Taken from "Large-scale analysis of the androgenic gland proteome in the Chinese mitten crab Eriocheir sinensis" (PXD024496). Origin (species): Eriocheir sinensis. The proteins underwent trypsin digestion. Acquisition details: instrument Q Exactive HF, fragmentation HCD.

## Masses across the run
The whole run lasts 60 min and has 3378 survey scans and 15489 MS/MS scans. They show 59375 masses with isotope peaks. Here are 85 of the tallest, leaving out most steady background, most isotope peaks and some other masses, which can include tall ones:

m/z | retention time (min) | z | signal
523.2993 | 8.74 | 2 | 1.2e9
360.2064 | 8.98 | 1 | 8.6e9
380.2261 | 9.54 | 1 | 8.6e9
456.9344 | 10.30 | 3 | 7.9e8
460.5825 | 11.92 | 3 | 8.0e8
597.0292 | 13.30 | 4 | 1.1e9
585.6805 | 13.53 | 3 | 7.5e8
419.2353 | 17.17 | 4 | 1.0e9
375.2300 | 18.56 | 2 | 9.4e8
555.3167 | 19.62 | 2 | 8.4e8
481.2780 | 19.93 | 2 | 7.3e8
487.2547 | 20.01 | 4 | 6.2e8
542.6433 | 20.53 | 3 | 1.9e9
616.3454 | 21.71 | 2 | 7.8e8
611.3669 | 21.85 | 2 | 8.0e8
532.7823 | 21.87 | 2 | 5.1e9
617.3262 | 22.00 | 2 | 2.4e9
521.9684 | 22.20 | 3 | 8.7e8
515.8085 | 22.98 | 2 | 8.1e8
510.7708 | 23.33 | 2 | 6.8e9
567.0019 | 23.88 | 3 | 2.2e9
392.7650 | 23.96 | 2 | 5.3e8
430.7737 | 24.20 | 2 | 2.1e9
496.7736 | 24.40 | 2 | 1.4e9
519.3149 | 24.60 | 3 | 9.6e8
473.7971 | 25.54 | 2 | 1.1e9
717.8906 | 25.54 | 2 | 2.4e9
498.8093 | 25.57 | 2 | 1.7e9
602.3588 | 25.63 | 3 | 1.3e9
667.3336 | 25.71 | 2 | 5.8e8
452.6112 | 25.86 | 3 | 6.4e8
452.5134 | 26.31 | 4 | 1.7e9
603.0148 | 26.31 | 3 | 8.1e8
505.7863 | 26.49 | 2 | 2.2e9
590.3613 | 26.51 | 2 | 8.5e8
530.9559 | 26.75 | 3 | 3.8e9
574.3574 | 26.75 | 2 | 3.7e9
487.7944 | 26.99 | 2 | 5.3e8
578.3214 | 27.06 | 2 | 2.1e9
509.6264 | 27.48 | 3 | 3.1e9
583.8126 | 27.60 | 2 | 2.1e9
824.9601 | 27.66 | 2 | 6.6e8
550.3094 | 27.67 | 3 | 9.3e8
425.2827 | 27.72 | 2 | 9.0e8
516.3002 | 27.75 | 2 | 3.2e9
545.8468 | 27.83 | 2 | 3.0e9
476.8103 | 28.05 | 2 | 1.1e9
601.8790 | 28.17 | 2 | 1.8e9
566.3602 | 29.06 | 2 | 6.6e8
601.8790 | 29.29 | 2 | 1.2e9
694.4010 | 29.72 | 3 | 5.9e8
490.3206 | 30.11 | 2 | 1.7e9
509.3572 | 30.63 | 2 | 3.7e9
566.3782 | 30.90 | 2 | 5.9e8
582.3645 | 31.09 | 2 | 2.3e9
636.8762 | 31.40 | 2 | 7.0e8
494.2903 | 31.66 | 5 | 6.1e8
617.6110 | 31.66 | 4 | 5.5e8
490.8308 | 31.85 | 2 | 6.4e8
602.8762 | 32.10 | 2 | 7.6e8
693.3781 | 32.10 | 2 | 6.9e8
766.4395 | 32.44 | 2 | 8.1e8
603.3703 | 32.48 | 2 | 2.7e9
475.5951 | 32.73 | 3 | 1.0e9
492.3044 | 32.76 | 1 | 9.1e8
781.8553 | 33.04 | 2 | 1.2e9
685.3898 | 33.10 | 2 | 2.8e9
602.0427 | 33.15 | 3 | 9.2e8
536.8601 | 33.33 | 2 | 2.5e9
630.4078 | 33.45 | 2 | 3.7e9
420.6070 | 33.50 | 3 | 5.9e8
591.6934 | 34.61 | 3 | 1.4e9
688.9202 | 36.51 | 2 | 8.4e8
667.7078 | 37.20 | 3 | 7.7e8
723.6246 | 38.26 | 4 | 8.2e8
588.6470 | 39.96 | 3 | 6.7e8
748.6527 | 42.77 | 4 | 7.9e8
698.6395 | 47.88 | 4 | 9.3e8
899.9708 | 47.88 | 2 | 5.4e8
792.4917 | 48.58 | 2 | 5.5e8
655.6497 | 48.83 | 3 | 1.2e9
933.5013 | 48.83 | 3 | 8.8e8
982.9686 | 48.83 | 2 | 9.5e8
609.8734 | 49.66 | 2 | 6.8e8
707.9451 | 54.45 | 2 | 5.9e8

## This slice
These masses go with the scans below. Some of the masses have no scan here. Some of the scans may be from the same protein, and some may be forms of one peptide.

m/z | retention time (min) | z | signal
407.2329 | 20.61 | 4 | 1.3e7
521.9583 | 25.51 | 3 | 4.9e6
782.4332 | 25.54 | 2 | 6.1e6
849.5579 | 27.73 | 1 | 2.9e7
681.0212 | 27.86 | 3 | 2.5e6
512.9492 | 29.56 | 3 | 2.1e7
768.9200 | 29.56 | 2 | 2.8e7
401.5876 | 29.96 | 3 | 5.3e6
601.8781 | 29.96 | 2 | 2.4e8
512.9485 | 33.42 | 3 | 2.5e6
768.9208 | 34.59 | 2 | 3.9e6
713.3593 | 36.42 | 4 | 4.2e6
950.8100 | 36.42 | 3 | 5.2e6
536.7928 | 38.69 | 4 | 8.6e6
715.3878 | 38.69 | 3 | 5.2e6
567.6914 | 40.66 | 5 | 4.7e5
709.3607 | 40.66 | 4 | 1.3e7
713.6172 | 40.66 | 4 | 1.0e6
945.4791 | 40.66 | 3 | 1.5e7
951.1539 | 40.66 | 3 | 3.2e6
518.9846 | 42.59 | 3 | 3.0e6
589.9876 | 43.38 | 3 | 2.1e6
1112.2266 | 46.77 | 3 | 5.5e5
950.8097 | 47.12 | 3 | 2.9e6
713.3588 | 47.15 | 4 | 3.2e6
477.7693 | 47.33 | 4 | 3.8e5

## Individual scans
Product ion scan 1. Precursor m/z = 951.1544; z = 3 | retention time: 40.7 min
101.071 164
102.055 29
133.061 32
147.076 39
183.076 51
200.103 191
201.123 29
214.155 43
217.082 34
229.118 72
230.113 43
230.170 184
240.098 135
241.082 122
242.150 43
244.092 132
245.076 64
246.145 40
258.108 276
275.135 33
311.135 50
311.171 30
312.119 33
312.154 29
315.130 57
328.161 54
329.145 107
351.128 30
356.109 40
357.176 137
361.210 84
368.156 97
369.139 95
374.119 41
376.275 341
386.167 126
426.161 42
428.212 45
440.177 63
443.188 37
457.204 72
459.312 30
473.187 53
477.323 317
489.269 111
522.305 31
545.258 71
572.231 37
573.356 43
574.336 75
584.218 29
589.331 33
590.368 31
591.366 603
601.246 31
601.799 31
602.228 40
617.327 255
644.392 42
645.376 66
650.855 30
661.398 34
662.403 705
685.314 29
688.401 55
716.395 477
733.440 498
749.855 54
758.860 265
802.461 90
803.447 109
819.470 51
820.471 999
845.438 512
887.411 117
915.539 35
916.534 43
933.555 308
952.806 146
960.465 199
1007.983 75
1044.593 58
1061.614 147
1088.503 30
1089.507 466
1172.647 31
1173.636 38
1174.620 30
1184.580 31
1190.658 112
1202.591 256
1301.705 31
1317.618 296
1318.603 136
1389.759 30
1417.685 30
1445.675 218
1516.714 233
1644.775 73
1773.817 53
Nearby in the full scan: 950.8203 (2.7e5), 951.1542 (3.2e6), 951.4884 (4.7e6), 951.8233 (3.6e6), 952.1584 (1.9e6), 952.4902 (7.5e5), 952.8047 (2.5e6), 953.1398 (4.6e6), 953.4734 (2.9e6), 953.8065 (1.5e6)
What each peak is: y1 +K(+229.16) (376.275), y2 +T (477.323), y3 +N (591.366), y4 +A (662.403), y5 +A (733.440), y6 +S (820.471), y7 +L (933.555), y8 +Q (1061.614), y9 +E (1190.658), y11 +AQ (1389.759), y2-H2O (459.312), y3-H2O (573.356), y3-NH3 (574.336), y4-H2O (644.392), y4-NH3 (645.376), y6-H2O (802.461), y6-NH3 (803.447), y7-H2O (915.539), y7-NH3 (916.534), y8-NH3 (1044.593), y8-H2O++ (522.305), y9-H2O (1172.647), y9-NH3 (1173.636), y10-H2O++ (650.855), int. SAA (230.113), int. AQE-H2O (311.135), int. DQA (315.130), int. QAQ (328.161), int. AQE (329.145), int. QVE (357.176), int. QEQ-H2O (368.156), int. QEQ (386.167), int. LDQA (428.212), int. DQAQ (443.188), int. QAQE (457.204), immonium Q (101.071), immonium E (102.055), intact tag (230.170)
Best candidate: (+229.16)-M(+15.99)QQVENELDQAQEQLSAANTK(+229.16) at M+2, fairly high, 95%
Protein: Tropomyosin (A4URH3, Eriocheir sinensis)

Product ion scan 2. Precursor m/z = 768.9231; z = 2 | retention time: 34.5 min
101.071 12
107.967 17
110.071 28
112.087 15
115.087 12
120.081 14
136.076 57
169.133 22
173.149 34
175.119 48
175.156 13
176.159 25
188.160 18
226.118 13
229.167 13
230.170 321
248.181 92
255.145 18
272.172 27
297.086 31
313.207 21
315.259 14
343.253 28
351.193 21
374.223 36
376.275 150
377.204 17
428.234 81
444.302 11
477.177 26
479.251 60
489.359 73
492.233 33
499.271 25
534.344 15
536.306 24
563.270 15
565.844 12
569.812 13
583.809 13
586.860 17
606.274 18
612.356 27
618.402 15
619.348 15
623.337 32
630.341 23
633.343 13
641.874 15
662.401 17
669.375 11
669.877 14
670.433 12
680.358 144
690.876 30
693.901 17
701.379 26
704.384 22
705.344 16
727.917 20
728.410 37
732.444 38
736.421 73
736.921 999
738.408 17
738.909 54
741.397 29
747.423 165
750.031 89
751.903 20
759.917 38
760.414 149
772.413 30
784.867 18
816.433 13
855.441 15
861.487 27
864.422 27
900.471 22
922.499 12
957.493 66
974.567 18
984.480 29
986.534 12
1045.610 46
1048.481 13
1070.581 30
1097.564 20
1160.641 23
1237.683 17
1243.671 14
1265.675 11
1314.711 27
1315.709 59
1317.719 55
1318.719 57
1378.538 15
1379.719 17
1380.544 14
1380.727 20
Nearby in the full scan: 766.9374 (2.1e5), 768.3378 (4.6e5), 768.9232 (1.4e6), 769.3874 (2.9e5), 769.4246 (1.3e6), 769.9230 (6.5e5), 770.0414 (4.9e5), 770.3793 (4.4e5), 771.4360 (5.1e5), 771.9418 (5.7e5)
What each peak is: y1 +K(+229.16) (376.275), y2 +L (489.359), y3 +Q(+0.98) (618.402), y4 +N (732.444), y5 +E (861.487), y6 +L (974.567), y7 +A (1045.610), y8 +D (1160.641), b1 +(+229.16)-M(+15.99) (377.204), b2 +D (492.233), b3 +A (563.270), b7 (1048.481), b2-CH4SO (428.234), b3-CH4SO (499.271), b4-CH4SO (612.356), b5-CH4SO (741.397), b6-CH4SO (855.441), b7-CH4SO (984.480), b8-CH4SO (1097.564), precursor-CH4SO++ (736.921), precursor-H2O++ (759.917), precursor-NH3++ (760.414), intact tag (230.170)
Best candidate: (+229.16)-M(+15.99)DALENQ(+0.98)LK(+229.16), fairly high, 90%
Protein: Tropomyosin (A4URH3, Eriocheir sinensis)

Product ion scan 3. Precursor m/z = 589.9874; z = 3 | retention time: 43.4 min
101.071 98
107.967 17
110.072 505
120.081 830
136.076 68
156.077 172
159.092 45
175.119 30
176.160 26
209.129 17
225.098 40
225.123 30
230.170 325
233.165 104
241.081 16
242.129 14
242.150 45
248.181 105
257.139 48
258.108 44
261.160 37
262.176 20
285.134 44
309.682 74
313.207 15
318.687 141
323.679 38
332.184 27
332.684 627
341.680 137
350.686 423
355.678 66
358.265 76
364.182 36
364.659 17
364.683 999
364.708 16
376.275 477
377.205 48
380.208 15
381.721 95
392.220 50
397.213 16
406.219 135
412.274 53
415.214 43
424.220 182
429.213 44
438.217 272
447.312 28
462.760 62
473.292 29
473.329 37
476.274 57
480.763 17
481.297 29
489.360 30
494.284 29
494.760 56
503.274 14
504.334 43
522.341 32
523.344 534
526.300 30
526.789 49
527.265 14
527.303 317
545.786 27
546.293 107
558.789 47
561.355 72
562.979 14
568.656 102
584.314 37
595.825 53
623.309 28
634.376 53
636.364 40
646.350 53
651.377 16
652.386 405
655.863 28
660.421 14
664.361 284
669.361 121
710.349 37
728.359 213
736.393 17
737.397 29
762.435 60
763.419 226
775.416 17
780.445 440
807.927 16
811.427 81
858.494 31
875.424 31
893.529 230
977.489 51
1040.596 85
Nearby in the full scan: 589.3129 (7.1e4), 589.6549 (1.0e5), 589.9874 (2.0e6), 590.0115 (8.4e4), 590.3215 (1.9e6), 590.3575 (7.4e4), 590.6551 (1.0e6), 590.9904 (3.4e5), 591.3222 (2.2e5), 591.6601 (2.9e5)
What each peak is: y1 +K(+229.16) (376.275), y2 +F (523.344), y2++ (262.176), y3 +E (652.386), y4 +Q (780.445), y5 +L (893.529), y6 +F (1040.596), b1 +(+229.16)-M(+15.99) (377.205), b2 +V (476.274), b4 +N(+0.98)H (728.359), b4++ (364.683), b5 +F (875.424), b5++ (438.217), b6++ +L (494.760), b7++ +Q (558.789), b8++ +E (623.309), y1-H2O (358.265), y3-H2O (634.376), y4-H2O (762.435), y4-NH3 (763.419), y4-H2O++ (381.721), b2-CH4SO (412.274), b3-CH4SO (527.303), b4-CH4SO (664.361), b4-H2O (710.349), b4-H2O++ (355.678), b5-CH4SO (811.427), b5-H2O++ (429.213), precursor-CH4SO+++ (568.656), precursor-NH3+++ (584.314), int. FL-CO (233.165), int. LQ (242.150), int. HF-CO (257.139), int. QE (258.108), int. FL (261.160), int. HF (285.134), immonium Q (101.071), immonium H (110.072), immonium F (120.081), intact tag (230.170)
Best candidate: (+229.16)-M(+15.99)VN(+0.98)HFLQEFK(+229.16), high, 98%
Protein: Heat shock 70 kDa protein cognate 4 (HSP70, B5AMI7, Eriocheir sinensis)

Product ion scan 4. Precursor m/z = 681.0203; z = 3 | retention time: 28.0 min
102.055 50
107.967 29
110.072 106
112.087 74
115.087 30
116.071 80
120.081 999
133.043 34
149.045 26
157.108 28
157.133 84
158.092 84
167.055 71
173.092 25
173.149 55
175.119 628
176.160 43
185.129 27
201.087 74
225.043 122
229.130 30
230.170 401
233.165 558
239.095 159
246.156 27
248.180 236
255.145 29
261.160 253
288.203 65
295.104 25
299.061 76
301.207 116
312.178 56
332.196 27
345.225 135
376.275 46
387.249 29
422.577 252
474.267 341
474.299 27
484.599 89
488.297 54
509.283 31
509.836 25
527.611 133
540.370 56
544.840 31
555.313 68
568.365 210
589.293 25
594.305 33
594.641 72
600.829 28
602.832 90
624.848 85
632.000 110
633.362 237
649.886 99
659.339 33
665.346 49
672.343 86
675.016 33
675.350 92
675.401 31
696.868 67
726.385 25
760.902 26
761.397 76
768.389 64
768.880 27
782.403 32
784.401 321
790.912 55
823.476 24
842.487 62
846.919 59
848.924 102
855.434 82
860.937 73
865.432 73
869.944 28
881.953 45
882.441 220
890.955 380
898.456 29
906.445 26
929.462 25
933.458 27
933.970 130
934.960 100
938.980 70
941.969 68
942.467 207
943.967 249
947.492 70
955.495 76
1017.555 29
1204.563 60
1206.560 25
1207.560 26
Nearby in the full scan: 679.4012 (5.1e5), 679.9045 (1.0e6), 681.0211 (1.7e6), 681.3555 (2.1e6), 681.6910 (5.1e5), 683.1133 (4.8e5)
What each peak is: y1 +R (175.119), y2 +A (246.156), y3 +V (345.225), y4 +E (474.267), y5 +D (589.293), y7++ +K(+229.16)Y (555.313), y8++ +R (633.362), y11++ +EAD (790.912), y12++ +E (855.434), y13++ +A (890.955), y13+++ (594.305), y14++ +L (947.492), y14+++ (632.000), b2 +FL (261.160), b3 +A (332.196), b11++ (784.401), b12++ +E (848.924), b13++ +V (898.456), b14++ +A (933.970), y1-H2O (157.108), y1-NH3 (158.092), y2-NH3 (229.130), y8-NH3++ (624.848), y11-NH3++ (782.403), y12-NH3++ (846.919), y13-H2O++ (881.953), y13-NH3++ (882.441), y14-NH3++ (938.980), a2 (233.165), precursor-H2O+++ (675.016), precursor-NH3+++ (675.350), int. LA-CO (157.133), int. AE-CO (173.092), int. LA (185.129), int. AE (201.087), immonium E (102.055), immonium R-NH3 (112.087), immonium F (120.081), intact tag (230.170)
Best candidate: FLAEEADRK(+229.16)YDEVAR, high, 99%
Protein: Tropomyosin (A4URH3, Eriocheir sinensis)

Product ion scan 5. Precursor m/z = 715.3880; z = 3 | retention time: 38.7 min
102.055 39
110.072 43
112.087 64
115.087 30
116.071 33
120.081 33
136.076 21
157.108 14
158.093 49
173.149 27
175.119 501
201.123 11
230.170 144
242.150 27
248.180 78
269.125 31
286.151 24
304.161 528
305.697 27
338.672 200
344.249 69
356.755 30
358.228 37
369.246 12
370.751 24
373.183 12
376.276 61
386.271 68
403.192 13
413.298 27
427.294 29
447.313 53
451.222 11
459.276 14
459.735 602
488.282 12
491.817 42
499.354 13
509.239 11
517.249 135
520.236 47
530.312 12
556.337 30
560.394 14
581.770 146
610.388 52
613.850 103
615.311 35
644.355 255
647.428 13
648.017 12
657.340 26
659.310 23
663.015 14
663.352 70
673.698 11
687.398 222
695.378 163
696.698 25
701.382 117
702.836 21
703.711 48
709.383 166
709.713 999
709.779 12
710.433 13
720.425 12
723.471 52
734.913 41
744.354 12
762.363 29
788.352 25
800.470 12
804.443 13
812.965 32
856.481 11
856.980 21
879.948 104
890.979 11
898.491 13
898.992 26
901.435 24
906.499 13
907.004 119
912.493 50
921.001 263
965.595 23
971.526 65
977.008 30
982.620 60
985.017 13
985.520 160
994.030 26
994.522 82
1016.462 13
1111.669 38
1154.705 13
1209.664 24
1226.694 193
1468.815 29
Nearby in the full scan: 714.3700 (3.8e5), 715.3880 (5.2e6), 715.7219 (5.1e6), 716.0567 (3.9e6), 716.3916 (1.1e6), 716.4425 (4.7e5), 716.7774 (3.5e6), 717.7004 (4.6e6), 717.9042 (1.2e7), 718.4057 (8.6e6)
What each peak is: y1 +R (175.119), y2 +E (304.161), y4 +SE (520.236), y5++ +R (338.672), y6++ +E (403.192), y7++ +L (459.735), y8++ +D (517.249), y9++ +E (581.770), y11++ +LE (702.836), y14++ +IQL (879.948), b1 +(+229.16)-R (386.271), b2 +I (499.354), b4++ +QL (370.751), b5++ +L (427.294), b6 +E (982.620), b6++ (491.817), b7 +E (1111.669), b7++ (556.337), b8 +D (1226.694), b8++ (613.850), b10 +LE (1468.815), b10++ (734.913), b11++ +R (812.965), b12++ +S (856.481), b13++ +E (921.001), b14++ +E (985.520), y1-H2O (157.108), y1-NH3 (158.093), y2-H2O (286.151), y5-NH3 (659.310), y6-NH3 (788.352), y7-NH3 (901.435), y7-NH3++ (451.222), y8-NH3 (1016.462), b3-NH3 (610.388), b3-NH3++ (305.697), b4-NH3 (723.471), b6-NH3 (965.595), b8-NH3 (1209.664), b11-NH3++ (804.443), b13-NH3++ (912.493), b14-NH3++ (977.008), precursor-H2O+++ (709.383), precursor-NH3+++ (709.713), int. IQ (242.150), int. ERS (373.183), immonium E (102.055), immonium R-NH3 (112.087), intact tag (230.170), b12++ isotope (856.980)
Best candidate: (+229.16)-RIQLLEEDLERSEER, high, 99%
Protein: Tropomyosin (A4URH3, Eriocheir sinensis)

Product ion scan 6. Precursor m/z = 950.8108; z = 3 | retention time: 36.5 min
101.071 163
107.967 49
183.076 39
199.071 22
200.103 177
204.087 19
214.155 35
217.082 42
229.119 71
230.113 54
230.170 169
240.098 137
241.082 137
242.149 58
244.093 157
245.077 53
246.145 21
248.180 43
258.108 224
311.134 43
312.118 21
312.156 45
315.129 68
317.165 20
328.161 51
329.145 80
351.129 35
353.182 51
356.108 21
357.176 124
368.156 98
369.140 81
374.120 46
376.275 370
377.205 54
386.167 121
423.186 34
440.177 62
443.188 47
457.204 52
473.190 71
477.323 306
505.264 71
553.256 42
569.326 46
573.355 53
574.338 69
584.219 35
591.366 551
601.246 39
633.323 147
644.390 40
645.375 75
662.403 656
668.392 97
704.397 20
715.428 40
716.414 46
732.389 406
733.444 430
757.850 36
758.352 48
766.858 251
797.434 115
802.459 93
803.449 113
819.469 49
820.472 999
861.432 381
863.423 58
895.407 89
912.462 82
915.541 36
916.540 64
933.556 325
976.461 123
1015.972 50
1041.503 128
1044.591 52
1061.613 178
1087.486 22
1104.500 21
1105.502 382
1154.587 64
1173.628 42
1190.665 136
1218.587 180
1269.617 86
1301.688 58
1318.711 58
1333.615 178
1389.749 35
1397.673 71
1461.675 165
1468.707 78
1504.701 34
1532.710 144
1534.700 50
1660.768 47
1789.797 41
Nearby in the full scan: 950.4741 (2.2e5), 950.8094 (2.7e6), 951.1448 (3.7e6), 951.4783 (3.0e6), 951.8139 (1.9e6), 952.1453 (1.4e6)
What each peak is: y1 +K(+229.16) (376.275), y2 +T (477.323), y3 +N (591.366), y4 +A (662.403), y5 +A (733.444), y6 +S (820.472), y7 +L (933.556), y8 +Q (1061.613), y9 +E (1190.665), y10 +Q (1318.711), y11 +A (1389.749), b1 +(+229.16)-M(+15.99) (377.205), b2 +Q (505.264), b3 +Q (633.323), b4 +V (732.389), b5 +E (861.432), b6 +N(+0.98) (976.461), b7 +E (1105.502), b8 +L (1218.587), b9 +D (1333.615), b10 +Q (1461.675), b11 +A (1532.710), b12 +Q (1660.768), b13 +E (1789.797), y3-H2O (573.355), y3-NH3 (574.338), y4-H2O (644.390), y4-NH3 (645.375), y5-H2O (715.428), y5-NH3 (716.414), y6-H2O (802.459), y6-NH3 (803.449), y7-H2O (915.541), y8-NH3 (1044.591), y9-NH3 (1173.628), y10-NH3 (1301.688), b3-CH4SO (569.326), b4-CH4SO (668.392), b5-CH4SO (797.434), b6-CH4SO (912.462), b7-CH4SO (1041.503), b7-H2O (1087.486), b8-CH4SO (1154.587), b9-CH4SO (1269.617), b10-CH4SO (1397.673), b11-CH4SO (1468.707), a4 (704.397), int. QA (200.103), int. QL-CO (214.155), int. EN(+0.98)-CO (217.082), int. VE (229.119), int. SAA (230.113), int. QE-H2O (240.098), int. QL (242.149), int. DQ (244.093), int. EN(+0.98) (245.077), int. QE (258.108), int. AQE-H2O (311.134), int. DQA (315.129), int. QAQ (328.161), int. AQE (329.145), int. EN(+0.98)E-H2O (356.108), int. QVE (357.176), int. QEQ-H2O (368.156), int. EN(+0.98)E (374.120), int. QEQ (386.167), int. DQAQ (443.188), int. QAQE (457.204), int. VEN(+0.98)E (473.190), immonium Q (101.071), intact tag (230.170)
Best candidate: (+229.16)-M(+15.99)QQVEN(+0.98)ELDQAQEQLSAANTK(+229.16), high, 99%
Protein: Tropomyosin (A4URH3, Eriocheir sinensis)

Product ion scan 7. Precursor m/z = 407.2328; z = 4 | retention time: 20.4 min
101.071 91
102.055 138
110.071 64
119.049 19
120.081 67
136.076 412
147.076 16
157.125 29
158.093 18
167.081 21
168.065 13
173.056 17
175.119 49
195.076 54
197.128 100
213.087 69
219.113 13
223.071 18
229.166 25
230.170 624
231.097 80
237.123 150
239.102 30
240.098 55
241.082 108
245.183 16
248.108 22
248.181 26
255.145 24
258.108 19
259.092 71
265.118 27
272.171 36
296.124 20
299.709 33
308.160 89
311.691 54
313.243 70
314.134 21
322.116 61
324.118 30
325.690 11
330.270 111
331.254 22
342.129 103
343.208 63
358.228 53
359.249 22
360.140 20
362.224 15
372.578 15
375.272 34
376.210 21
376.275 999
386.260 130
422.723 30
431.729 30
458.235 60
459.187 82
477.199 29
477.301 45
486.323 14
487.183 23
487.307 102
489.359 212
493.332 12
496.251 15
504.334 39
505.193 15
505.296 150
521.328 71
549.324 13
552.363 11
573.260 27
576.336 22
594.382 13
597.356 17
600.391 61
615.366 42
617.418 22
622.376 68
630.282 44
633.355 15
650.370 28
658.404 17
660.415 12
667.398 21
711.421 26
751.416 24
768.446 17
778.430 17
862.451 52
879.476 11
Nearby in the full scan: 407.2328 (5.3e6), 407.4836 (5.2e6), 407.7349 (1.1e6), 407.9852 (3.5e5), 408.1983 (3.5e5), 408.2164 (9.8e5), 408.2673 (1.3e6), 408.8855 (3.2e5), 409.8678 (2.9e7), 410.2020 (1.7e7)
What each peak is: y1 +K(+229.16) (376.275), y2 +I (489.359), y2++ (245.183), y3 +Q (617.418), y5++ +K(+229.16)E (552.363), b2 +EE (259.092), b3 +T (360.140), y1-NH3 (359.249), y3-NH3 (600.391), b2-H2O (241.082), b3-H2O (342.129), b4-H2O (505.193), b5-H2O (862.451), b5-H2O++ (431.729), b6-H2O++ (496.251), a1 (102.055), a2 (231.097), int. K(+229.16)EQ-H2O (597.356), int. K(+229.16)EQ (615.366), int. TYK(+229.16) (622.376), int. YK(+229.16)E (650.370), int. ETYK(+229.16) (751.416), int. YK(+229.16)EQ (778.430), immonium Q (101.071), immonium Y (136.076), intact tag (230.170)
Best candidate: EETYK(+229.16)EQIK(+229.16), high, 99%
Protein: Tropomyosin (A4URH3, Eriocheir sinensis)

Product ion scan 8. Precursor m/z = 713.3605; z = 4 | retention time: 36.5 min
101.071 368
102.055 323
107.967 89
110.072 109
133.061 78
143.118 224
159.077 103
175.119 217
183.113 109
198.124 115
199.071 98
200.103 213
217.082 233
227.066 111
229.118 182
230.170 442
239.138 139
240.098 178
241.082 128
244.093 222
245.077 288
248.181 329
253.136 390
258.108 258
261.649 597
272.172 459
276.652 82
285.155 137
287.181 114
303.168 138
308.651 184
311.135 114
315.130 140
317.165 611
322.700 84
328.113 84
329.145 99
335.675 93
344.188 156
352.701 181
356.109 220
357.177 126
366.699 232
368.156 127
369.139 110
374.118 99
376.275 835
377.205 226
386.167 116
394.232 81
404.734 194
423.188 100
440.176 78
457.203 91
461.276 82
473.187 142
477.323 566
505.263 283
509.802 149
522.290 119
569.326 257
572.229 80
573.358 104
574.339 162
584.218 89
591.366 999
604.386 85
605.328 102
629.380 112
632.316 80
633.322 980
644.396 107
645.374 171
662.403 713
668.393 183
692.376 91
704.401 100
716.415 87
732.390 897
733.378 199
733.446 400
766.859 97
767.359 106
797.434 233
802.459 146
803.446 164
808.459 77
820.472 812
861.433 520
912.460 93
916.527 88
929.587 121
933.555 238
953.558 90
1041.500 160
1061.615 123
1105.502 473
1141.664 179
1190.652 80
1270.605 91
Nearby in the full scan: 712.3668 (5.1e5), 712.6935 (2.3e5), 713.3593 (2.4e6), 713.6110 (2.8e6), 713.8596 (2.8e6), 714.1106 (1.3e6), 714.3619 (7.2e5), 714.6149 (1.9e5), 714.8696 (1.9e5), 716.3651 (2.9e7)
The same neutral mass as scan 6, at another charge and at about the same time. The peaks in common include scan 6's y2, y3, y4, y5, y6, y7, y8 and y9.
What each peak is: y1 +K(+229.16) (376.275), y2 +T (477.323), y3 +N (591.366), y4 +A (662.403), y5 +A (733.446), y6 +S (820.472), y7 +L (933.555), y8 +Q (1061.615), y9 +E (1190.652), b1 +(+229.16)-M(+15.99) (377.205), b2 +Q (505.263), b3 +Q (633.322), b4 +V (732.390), b5 +E (861.433), b7 +N(+0.98)E (1105.502), y3-H2O (573.358), y3-NH3 (574.339), y3-H2O++ (287.181), y4-H2O (644.396), y4-NH3 (645.374), y4-H2O++ (322.700), y5-NH3 (716.415), y6-H2O (802.459), y6-NH3 (803.446), y7-NH3 (916.527), b3-CH4SO (569.326), b4-CH4SO (668.393), b5-CH4SO (797.434), b6-CH4SO (912.460), b7-CH4SO (1041.500), a3 (605.328), int. SA (159.077), int. QA (200.103), int. EN(+0.98)-CO (217.082), int. EN(+0.98)-H2O (227.066), int. VE (229.118), int. QE-H2O (240.098), int. DQ (244.093), int. EN(+0.98) (245.077), int. QE (258.108), int. AQE-H2O (311.135), int. DQA (315.130), int. AQE (329.145), int. EN(+0.98)E-H2O (356.109), int. QVE (357.177), int. QEQ-H2O (368.156), int. EN(+0.98)E (374.118), int. QEQ (386.167), int. QAQE (457.203), int. VEN(+0.98)E (473.187), immonium Q (101.071), immonium E (102.055), intact tag (230.170)
Best candidate: (+229.16)-M(+15.99)QQVEN(+0.98)ELDQAQEQLSAANTK(+229.16), fairly high, 95%
Protein: Tropomyosin (A4URH3, Eriocheir sinensis)

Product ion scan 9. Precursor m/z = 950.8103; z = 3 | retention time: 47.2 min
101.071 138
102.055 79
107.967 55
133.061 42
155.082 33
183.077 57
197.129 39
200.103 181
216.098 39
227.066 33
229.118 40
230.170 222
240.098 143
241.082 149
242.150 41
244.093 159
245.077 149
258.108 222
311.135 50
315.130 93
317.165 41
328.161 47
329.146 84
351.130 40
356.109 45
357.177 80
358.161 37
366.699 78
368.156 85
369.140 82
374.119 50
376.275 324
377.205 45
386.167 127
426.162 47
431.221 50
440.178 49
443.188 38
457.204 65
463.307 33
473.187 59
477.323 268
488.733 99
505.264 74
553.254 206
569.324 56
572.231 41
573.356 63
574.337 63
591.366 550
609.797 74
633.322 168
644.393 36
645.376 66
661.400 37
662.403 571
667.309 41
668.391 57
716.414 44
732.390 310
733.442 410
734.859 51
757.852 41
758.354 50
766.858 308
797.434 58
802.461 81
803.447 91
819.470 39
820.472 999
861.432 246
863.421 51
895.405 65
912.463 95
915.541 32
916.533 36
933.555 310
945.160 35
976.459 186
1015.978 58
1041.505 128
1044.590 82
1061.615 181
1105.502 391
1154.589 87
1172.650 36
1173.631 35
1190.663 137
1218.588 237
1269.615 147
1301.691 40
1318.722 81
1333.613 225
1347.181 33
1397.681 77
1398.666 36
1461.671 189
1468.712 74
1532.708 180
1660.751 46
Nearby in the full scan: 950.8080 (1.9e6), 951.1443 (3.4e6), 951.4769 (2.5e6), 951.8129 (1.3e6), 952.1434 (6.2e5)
Same precursor as scan 6, but 11 min later. The peaks in common include scan 6's y3, y4, y5, y6, y7, y8, y9 and y10.
What each peak is: y1 +K(+229.16) (376.275), y2 +T (477.323), y3 +N (591.366), y4 +A (662.403), y5 +A (733.442), y6 +S (820.472), y7 +L (933.555), y8 +Q (1061.615), y9 +E (1190.663), y10 +Q (1318.722), b1 +(+229.16)-M(+15.99) (377.205), b2 +Q (505.264), b3 +Q (633.322), b4 +V (732.390), b5 +E (861.432), b6 +N(+0.98) (976.459), b7 +E (1105.502), b8 +L (1218.588), b9 +D (1333.613), b10 +Q (1461.671), b11 +A (1532.708), y3-H2O (573.356), y3-NH3 (574.337), y4-H2O (644.393), y4-NH3 (645.376), y5-NH3 (716.414), y6-H2O (802.461), y6-NH3 (803.447), y7-H2O (915.541), y7-NH3 (916.533), y8-NH3 (1044.590), y9-H2O (1172.650), y9-NH3 (1173.631), y10-NH3 (1301.691), b3-CH4SO (569.324), b4-CH4SO (668.391), b5-CH4SO (797.434), b6-CH4SO (912.463), b7-CH4SO (1041.505), b8-CH4SO (1154.589), b9-CH4SO (1269.615), b10-CH4SO (1397.681), b11-CH4SO (1468.712), int. QA (200.103), int. NT (216.098), int. EN(+0.98)-H2O (227.066), int. VE (229.118), int. QE-H2O (240.098), int. QL (242.150), int. DQ (244.093), int. EN(+0.98) (245.077), int. QE (258.108), int. AQE-H2O (311.135), int. DQA (315.130), int. QAQ (328.161), int. AQE (329.146), int. EN(+0.98)E-H2O (356.109), int. QVE (357.177), int. N(+0.98)EL (358.161), int. QEQ-H2O (368.156), int. EN(+0.98)E (374.119), int. QEQ (386.167), int. DQAQ (443.188), int. QAQE (457.204), int. VEN(+0.98)E (473.187), immonium Q (101.071), immonium E (102.055), intact tag (230.170)
Best candidate: (+229.16)-M(+15.99)QQVEN(+0.98)ELDQAQEQLSAANTK(+229.16), high, 99%
Protein: Tropomyosin (A4URH3, Eriocheir sinensis)

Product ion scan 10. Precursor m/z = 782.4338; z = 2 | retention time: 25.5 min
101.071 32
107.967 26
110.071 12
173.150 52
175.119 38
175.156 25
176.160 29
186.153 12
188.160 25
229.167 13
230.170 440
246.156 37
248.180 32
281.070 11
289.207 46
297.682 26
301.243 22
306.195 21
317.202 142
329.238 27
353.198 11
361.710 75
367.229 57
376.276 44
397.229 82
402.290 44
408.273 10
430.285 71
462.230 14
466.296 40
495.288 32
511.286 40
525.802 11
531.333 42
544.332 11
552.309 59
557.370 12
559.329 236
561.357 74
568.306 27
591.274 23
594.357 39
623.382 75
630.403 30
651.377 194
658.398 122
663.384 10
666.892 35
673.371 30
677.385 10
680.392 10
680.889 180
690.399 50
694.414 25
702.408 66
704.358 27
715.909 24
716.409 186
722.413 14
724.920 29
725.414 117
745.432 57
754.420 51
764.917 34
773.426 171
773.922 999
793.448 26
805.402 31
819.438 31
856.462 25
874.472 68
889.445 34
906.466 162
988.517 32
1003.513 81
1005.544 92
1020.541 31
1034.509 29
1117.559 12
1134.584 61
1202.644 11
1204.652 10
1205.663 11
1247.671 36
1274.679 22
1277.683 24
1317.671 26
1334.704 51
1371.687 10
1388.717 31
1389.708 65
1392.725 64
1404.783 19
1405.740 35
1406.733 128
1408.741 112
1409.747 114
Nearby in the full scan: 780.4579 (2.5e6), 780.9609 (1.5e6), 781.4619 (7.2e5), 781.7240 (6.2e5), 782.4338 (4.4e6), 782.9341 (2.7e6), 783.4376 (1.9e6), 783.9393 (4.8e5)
What each peak is: y3 +K(+229.16)AN (561.357), y4 +E (690.399), y5 +E (819.438), y6 +S (906.466), y7 +V (1005.544), y8 +E (1134.584), y9 +L (1247.671), b1 +(+229.16)-S (317.202), b2 +L (430.285), b3 +E (559.329), b4 +V (658.398), b5 +S (745.432), b6 +E (874.472), b7 +E (1003.513), b8++ +K(+229.16) (680.889), b9++ +A (716.409), y3-NH3 (544.332), y4-NH3 (673.371), y6-NH3 (889.445), y7-NH3 (988.517), y8-NH3 (1117.559), b6-H2O (856.462), a1 (289.207), a2 (402.290), a3 (531.333), a4 (630.403), precursor-H2O++ (773.426), precursor-NH3++ (773.922), intact tag (230.170)
Best candidate: (+229.16)-SLEVSEEK(+229.16)AN, high, 99%
Protein: Tropomyosin (A4URH3, Eriocheir sinensis)

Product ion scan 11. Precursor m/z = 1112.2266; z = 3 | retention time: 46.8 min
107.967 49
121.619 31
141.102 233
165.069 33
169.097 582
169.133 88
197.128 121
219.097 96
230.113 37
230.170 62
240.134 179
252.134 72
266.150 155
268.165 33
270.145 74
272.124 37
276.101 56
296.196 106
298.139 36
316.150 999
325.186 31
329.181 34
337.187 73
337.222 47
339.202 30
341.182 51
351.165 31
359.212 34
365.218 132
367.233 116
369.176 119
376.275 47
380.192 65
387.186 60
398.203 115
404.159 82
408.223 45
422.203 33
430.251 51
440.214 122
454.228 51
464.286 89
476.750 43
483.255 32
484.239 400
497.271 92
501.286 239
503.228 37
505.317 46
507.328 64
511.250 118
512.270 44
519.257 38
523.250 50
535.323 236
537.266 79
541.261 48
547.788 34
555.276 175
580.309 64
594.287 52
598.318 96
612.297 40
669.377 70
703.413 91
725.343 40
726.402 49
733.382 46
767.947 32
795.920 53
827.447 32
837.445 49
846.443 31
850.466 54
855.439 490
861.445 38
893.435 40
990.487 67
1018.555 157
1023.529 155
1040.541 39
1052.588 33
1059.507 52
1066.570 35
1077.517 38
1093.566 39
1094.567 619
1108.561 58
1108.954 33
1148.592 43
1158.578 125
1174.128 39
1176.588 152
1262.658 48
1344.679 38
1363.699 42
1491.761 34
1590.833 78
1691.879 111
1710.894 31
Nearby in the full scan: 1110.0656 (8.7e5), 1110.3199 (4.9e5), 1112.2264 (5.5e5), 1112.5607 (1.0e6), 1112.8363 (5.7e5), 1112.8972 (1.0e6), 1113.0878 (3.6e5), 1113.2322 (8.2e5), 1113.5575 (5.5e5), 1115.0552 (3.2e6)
What each peak is: y1 +K(+229.16) (376.275), y2 +E (505.317), y10++ (767.947), y15++ (1052.588), y17++ +DQ (1174.128), b2 +M(+15.99)Q (276.101), b3 +Q (404.159), b4 +V (503.228), intact tag (230.170)
Best candidate: M(+15.99)QQVENELDQAQEQLSAANTK(+229.16)LDEK(+229.16), low, 55%; or another sequence or form, low, 45%
Protein: Tropomyosin (A4URH3, Eriocheir sinensis), if the peptide is right

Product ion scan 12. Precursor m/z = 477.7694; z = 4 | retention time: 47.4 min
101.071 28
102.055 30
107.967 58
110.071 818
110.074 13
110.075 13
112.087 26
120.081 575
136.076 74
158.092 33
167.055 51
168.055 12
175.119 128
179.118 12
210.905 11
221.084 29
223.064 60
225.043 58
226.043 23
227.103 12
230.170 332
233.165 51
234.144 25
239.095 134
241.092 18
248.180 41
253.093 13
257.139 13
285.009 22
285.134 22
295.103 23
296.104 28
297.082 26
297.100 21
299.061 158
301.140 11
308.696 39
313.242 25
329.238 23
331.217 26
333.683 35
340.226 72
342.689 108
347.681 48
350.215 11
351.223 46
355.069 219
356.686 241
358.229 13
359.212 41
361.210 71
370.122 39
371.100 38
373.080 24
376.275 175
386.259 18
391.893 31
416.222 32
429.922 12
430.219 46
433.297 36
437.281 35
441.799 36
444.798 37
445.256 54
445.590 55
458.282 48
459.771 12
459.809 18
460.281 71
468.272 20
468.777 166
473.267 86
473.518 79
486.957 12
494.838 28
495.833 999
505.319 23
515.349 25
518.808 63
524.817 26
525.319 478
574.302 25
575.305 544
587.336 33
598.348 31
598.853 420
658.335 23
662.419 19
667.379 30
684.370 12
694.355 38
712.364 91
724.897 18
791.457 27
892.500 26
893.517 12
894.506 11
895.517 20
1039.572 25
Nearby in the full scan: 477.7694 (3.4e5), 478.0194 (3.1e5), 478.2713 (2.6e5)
What each peak is: y1 +R (175.119), y3++ +FK(+229.16) (340.226), y5++ +QE (468.777), y6++ +L (525.319), y7++ +F (598.853), y8++ +H (667.379), y8+++ (445.256), y9++ +N(+0.98) (724.897), b1 +(+229.16)-M (361.210), b2 +V (460.281), b3 +N(+0.98) (575.305), b4 +H (712.364), b4++ (356.686), b5++ +F (430.219), y1-NH3 (158.092), y2-NH3 (515.349), y3-NH3 (662.419), y4-NH3 (791.457), y5-H2O++ (459.771), b4-H2O (694.355), b4-H2O++ (347.681), a4 (684.370), precursor-H2O++++ (473.267), precursor-NH3++++ (473.518), int. N(+0.98)H (253.093), int. HF-CO (257.139), int. HF (285.134), immonium Q (101.071), immonium E (102.055), immonium H (110.071), immonium R-NH3 (112.087), immonium F (120.081), intact tag (230.170), y8+++ isotope (445.590)
Best candidate: (+229.16)-MVN(+0.98)HFLQEFK(+229.16)R, high, 99%
Protein: Heat shock 70 kDa protein cognate 4 (HSP70, B5AMI7, Eriocheir sinensis)

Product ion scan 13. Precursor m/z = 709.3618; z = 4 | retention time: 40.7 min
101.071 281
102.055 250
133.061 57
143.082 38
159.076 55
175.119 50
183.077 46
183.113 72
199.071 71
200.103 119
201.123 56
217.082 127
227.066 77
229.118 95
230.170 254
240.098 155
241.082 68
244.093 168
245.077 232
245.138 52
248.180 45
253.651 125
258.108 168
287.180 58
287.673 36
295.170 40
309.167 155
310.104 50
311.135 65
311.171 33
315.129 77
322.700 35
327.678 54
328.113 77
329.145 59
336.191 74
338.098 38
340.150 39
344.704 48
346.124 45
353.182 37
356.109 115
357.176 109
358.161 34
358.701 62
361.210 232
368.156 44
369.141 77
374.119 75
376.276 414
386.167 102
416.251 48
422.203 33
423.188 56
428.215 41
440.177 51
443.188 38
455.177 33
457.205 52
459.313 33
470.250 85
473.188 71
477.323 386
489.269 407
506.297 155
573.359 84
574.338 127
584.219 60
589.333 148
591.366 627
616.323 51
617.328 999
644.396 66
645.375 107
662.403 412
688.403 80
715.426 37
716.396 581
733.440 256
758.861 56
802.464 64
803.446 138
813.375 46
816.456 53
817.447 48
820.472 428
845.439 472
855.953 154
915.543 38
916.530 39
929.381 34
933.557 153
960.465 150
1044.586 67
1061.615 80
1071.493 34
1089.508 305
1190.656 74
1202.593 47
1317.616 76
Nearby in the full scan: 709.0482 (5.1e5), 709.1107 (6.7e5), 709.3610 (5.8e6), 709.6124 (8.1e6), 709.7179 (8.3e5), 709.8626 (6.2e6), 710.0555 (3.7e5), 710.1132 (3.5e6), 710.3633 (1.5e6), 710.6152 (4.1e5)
Compared with scan 9, this peptide measures about 15.99 Da lighter. Recurring here: scan 9's y2, y3, y4, y5, y6, y7, y8 and y9. Moved by the same mass: scan 9's b1 to 361.210, b2 to 489.269, b3 to 617.328, b4 to 716.396, b5 to 845.439.
What each peak is: y1 +K(+229.16) (376.276), y2 +T (477.323), y3 +N (591.366), y4 +A (662.403), y5 +A (733.440), y6 +S (820.472), y7 +L (933.557), y8 +Q (1061.615), y9 +E (1190.656), b1 +(+229.16)-M (361.210), b2 +Q (489.269), b3 +Q (617.328), b4 +V (716.396), b5 +E (845.439), b6 +N(+0.98) (960.465), b7 +E (1089.508), b8 +L (1202.593), b9 +D (1317.616), y2-H2O (459.313), y3-H2O (573.359), y3-NH3 (574.338), y3-H2O++ (287.180), y3-NH3++ (287.673), y4-H2O (644.396), y4-NH3 (645.375), y4-H2O++ (322.700), y5-H2O (715.426), y6-H2O (802.464), y6-NH3 (803.446), y7-H2O (915.543), y7-NH3 (916.530), y8-NH3 (1044.586), b7-H2O (1071.493), a3 (589.333), a4 (688.403), a5 (817.447), int. AA (143.082), int. SA (159.076), int. LS-H2O (183.113), int. QA (200.103), int. LS (201.123), int. EN(+0.98)-CO (217.082), int. EN(+0.98)-H2O (227.066), int. VE (229.118), int. QE-H2O (240.098), int. DQ (244.093), int. EN(+0.98) (245.077), int. QE (258.108), int. AQE-H2O (311.135), int. DQA (315.129), int. AQE (329.145), int. N(+0.98)EL-H2O (340.150), int. EN(+0.98)E-H2O (356.109), int. QVE (357.176), int. N(+0.98)EL (358.161), int. QEQ-H2O (368.156), int. EN(+0.98)E (374.119), int. QEQ (386.167), int. LDQA (428.215), int. DQAQ (443.188), int. QAQE (457.205), int. VEN(+0.98)E (473.188), immonium Q (101.071), immonium E (102.055), intact tag (230.170)
Best candidate: (+229.16)-MQQVEN(+0.98)ELDQAQEQLSAANTK(+229.16), high, 99%
Protein: Tropomyosin (A4URH3, Eriocheir sinensis)

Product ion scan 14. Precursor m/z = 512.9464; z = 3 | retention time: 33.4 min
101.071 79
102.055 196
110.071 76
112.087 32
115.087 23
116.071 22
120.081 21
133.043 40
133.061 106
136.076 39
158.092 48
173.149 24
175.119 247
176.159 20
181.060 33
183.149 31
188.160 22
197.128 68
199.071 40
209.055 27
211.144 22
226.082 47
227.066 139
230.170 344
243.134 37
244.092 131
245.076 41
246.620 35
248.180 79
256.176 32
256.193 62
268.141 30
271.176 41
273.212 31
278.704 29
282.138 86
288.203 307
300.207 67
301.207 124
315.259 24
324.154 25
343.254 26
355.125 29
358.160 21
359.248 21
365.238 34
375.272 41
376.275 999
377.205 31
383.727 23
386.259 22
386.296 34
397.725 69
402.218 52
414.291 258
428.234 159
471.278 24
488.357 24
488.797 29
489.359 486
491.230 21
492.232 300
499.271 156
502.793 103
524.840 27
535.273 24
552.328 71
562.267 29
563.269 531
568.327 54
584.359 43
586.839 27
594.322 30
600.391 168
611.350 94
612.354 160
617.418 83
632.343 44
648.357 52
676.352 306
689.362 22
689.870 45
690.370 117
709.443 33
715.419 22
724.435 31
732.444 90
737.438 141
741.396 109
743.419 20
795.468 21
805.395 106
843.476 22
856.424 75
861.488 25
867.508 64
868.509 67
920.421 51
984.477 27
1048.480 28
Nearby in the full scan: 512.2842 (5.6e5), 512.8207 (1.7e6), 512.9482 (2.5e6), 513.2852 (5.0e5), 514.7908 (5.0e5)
Same neutral mass as scan 2, at another charge. A modification may sit on another residue here, which would move the fragments between the two sites. Recurring here: that scan's b1, b2, b3, b7, y1, y2, y4 and y5.
What each peak is: y1 +K(+229.16) (376.275), y2 +L (489.359), y3 +Q (617.418), y4 +N(+0.98) (732.444), y5 +E (861.488), b1 +(+229.16)-M(+15.99) (377.205), b2 +D (492.232), b3 +A (563.269), b4 +L (676.352), b5 +E (805.395), b6 +N(+0.98) (920.421), b7 +Q (1048.480), y1-NH3 (359.248), y3-NH3 (600.391), y4-NH3 (715.419), y5-H2O (843.476), b2-CH4SO (428.234), b3-CH4SO (499.271), b4-CH4SO (612.354), b5-CH4SO (741.396), b6-CH4SO (856.424), b7-CH4SO (984.477), a3 (535.273), a4 (648.357), int. LEN(+0.98) (358.160), immonium Q (101.071), immonium E (102.055), intact tag (230.170)
Best candidate: (+229.16)-M(+15.99)DALEN(+0.98)QLK(+229.16), high, 99%
Protein: Tropomyosin (A4URH3, Eriocheir sinensis)

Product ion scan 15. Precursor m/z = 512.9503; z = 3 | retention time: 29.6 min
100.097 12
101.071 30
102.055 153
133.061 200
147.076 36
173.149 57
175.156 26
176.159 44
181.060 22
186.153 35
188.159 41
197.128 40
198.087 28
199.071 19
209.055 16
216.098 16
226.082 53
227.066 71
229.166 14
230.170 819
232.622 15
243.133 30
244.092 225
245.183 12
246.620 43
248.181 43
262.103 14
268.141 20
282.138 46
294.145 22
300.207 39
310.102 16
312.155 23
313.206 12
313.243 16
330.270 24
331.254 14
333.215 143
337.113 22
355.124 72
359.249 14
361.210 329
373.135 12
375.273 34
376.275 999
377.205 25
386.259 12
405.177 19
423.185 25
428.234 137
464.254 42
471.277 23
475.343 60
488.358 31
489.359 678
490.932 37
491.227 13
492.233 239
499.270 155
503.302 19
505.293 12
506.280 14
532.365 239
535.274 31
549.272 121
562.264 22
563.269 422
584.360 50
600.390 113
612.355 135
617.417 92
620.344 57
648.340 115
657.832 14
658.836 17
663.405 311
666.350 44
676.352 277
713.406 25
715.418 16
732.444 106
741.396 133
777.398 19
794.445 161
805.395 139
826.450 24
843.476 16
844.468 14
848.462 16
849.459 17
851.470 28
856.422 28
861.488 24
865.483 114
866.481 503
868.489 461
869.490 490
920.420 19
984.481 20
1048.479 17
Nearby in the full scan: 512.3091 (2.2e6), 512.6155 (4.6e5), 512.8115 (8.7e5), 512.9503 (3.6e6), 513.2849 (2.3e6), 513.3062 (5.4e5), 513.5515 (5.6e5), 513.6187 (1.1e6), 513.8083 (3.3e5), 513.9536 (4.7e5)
Same neutral mass as scan 2, in a different charge state, but 5 min earlier. A modification may sit on another residue here, which would move the fragments between the two sites. The peaks in common include scan 2's b1, b2, b3, b7, y1, y2, y4 and y5.
What each peak is: y1 +K(+229.16) (376.275), y2 +L (489.359), y2++ (245.183), y3 +Q (617.417), y4 +N(+0.98) (732.444), y5 +E (861.488), b1 +(+229.16)-M(+15.99) (377.205), b2 +D (492.233), b3 +A (563.269), b4 +L (676.352), b5 +E (805.395), b6 +N(+0.98) (920.420), b7 +Q (1048.479), y1-NH3 (359.249), y3-NH3 (600.390), y4-NH3 (715.418), y5-H2O (843.476), y5-NH3 (844.468), b2-CH4SO (428.234), b3-CH4SO (499.270), b4-CH4SO (612.355), b5-CH4SO (741.396), b6-CH4SO (856.422), b7-CH4SO (984.481), a3 (535.274), a5 (777.398), int. EN(+0.98)Q-H2O (355.124), int. EN(+0.98)Q (373.135), immonium Q (101.071), immonium E (102.055), intact tag (230.170)
Best candidate: (+229.16)-M(+15.99)DALEN(+0.98)QLK(+229.16), high, 99%
Protein: Tropomyosin (A4URH3, Eriocheir sinensis)

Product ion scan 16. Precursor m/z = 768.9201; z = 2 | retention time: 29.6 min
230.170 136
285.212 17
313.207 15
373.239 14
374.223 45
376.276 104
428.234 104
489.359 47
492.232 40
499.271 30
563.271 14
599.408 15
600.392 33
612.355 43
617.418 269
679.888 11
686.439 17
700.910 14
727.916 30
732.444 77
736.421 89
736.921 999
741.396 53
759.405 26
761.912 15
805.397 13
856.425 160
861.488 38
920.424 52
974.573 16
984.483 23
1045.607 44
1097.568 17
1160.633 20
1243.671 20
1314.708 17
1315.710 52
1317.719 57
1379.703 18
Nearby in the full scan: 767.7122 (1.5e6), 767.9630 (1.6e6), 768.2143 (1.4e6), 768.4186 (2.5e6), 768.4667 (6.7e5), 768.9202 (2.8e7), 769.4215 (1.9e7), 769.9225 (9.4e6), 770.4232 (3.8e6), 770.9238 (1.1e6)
The same neutral mass as scan 15, in a different charge state and at about the same time. The peaks in common include that scan's b3, b5, b6, y1, y2, y3, y4 and y5.
What each peak is: y1 +K(+229.16) (376.276), y2 +L (489.359), y3 +Q (617.418), y4 +N(+0.98) (732.444), y5 +E (861.488), y6 +L (974.573), y7 +A (1045.607), y8 +D (1160.633), b2 +(+229.16)-M(+15.99)D (492.232), b3 +A (563.271), b5 +LE (805.397), b6 +N(+0.98) (920.424), y3-H2O (599.408), y3-NH3 (600.392), b2-CH4SO (428.234), b3-CH4SO (499.271), b4-CH4SO (612.355), b5-CH4SO (741.396), b6-CH4SO (856.425), b7-CH4SO (984.483), b8-CH4SO (1097.568), precursor-CH4SO++ (736.921), intact tag (230.170)
Best candidate: (+229.16)-M(+15.99)DALEN(+0.98)QLK(+229.16), high, 99%
Protein: Tropomyosin (A4URH3, Eriocheir sinensis)

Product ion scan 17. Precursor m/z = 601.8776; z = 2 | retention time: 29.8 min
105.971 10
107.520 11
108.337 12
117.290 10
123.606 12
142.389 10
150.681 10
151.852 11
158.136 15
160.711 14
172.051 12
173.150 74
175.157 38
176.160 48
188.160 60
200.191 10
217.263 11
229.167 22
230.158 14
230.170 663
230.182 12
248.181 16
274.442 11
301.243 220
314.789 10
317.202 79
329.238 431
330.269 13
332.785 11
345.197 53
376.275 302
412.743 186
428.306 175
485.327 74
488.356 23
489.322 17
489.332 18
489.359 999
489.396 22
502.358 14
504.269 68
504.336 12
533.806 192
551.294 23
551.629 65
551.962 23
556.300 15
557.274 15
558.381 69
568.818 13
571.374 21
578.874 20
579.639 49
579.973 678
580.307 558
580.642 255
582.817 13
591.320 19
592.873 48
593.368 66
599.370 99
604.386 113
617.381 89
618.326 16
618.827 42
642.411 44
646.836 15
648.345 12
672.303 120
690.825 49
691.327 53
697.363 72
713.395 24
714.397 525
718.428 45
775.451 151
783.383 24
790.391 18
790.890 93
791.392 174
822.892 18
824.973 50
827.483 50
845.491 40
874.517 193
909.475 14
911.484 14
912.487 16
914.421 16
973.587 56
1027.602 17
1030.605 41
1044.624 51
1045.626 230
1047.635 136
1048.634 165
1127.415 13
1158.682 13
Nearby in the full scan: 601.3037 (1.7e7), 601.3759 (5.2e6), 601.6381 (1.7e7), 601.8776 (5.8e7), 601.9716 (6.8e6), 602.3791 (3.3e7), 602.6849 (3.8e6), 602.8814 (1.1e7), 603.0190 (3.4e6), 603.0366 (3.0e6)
What each peak is: y1 +K(+229.16) (376.275), y2 +L (489.359), y3 +N(+0.98) (604.386), y4 +N (718.428), y5 +G (775.451), y6 +V (874.517), b1 +(+229.16)-V (329.238), b2 +V (428.306), b3 +G (485.327), b4 +N (599.370), b5 +N(+0.98) (714.397), b6 +L (827.483), a1 (301.243), a4 (571.374), precursor-H2O++ (592.873), precursor-NH3++ (593.368), intact tag (230.170)
Best candidate: (+229.16)-VVGNN(+0.98)LK(+229.16), high, 99%
Protein: Tropomyosin (A4URH3, Eriocheir sinensis)

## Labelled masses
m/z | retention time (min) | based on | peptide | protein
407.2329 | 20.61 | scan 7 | EETYK(+229.16)EQIK(+229.16) | Tropomyosin (A4URH3)
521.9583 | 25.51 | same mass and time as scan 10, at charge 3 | (+229.16)-SLEVSEEK(+229.16)AN | Tropomyosin (A4URH3)
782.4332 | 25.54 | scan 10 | (+229.16)-SLEVSEEK(+229.16)AN | Tropomyosin (A4URH3)
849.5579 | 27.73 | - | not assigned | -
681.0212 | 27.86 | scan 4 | FLAEEADRK(+229.16)YDEVAR | Tropomyosin (A4URH3)
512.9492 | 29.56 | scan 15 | (+229.16)-M(+15.99)DALEN(+0.98)QLK(+229.16) | Tropomyosin (A4URH3)
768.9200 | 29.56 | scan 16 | (+229.16)-M(+15.99)DALEN(+0.98)QLK(+229.16) | Tropomyosin (A4URH3)
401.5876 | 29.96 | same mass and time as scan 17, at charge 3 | (+229.16)-VVGNN(+0.98)LK(+229.16) | Tropomyosin (A4URH3)
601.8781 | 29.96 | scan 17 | (+229.16)-VVGNN(+0.98)LK(+229.16) | Tropomyosin (A4URH3)
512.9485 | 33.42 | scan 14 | (+229.16)-M(+15.99)DALEN(+0.98)QLK(+229.16) | Tropomyosin (A4URH3)
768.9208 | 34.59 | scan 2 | (+229.16)-M(+15.99)DALENQ(+0.98)LK(+229.16) | Tropomyosin (A4URH3)
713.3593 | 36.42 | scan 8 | (+229.16)-M(+15.99)QQVEN(+0.98)ELDQAQEQLSAANTK(+229.16) | Tropomyosin (A4URH3)
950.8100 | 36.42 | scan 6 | (+229.16)-M(+15.99)QQVEN(+0.98)ELDQAQEQLSAANTK(+229.16) | Tropomyosin (A4URH3)
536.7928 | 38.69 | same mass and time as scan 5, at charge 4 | (+229.16)-RIQLLEEDLERSEER | Tropomyosin (A4URH3)
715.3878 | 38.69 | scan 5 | (+229.16)-RIQLLEEDLERSEER | Tropomyosin (A4URH3)
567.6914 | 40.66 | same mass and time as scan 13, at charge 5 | (+229.16)-MQQVEN(+0.98)ELDQAQEQLSAANTK(+229.16) | Tropomyosin (A4URH3)
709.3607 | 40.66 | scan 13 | (+229.16)-MQQVEN(+0.98)ELDQAQEQLSAANTK(+229.16) | Tropomyosin (A4URH3)
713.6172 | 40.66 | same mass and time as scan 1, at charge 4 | (+229.16)-M(+15.99)QQVENELDQAQEQLSAANTK(+229.16) at M+2 | Tropomyosin (A4URH3)
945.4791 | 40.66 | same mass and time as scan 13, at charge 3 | (+229.16)-MQQVEN(+0.98)ELDQAQEQLSAANTK(+229.16) | Tropomyosin (A4URH3)
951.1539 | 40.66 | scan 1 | (+229.16)-M(+15.99)QQVENELDQAQEQLSAANTK(+229.16) at M+2 | Tropomyosin (A4URH3)
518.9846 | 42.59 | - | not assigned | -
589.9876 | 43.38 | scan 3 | (+229.16)-M(+15.99)VN(+0.98)HFLQEFK(+229.16) | HSP70
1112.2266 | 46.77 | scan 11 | M(+15.99)QQVENELDQAQEQLSAANTK(+229.16)LDEK(+229.16) (uncertain) | Tropomyosin (A4URH3), if the peptide is right
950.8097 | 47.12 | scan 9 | (+229.16)-M(+15.99)QQVEN(+0.98)ELDQAQEQLSAANTK(+229.16) | Tropomyosin (A4URH3)
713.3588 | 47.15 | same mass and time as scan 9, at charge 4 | (+229.16)-M(+15.99)QQVEN(+0.98)ELDQAQEQLSAANTK(+229.16) | Tropomyosin (A4URH3)
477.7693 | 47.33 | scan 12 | (+229.16)-MVN(+0.98)HFLQEFK(+229.16)R | HSP70

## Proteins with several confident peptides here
- Scans 1, 2, 4, 5, 6, 7, 8, 9, 10, 13, 14, 15, 16 and 17: 7 peptides of Tropomyosin (A4URH3, Eriocheir sinensis). These scans cover residues 50-70, 91-105, 141-149, 153-167, 199-215 and 218-226 of its 284 residues. Scan 11 may belong here too.
- Scans 3 and 12: 2 peptides of Heat shock 70 kDa protein cognate 4 (HSP70, B5AMI7, Eriocheir sinensis). These scans cover residues 237-247 of its 650 residues.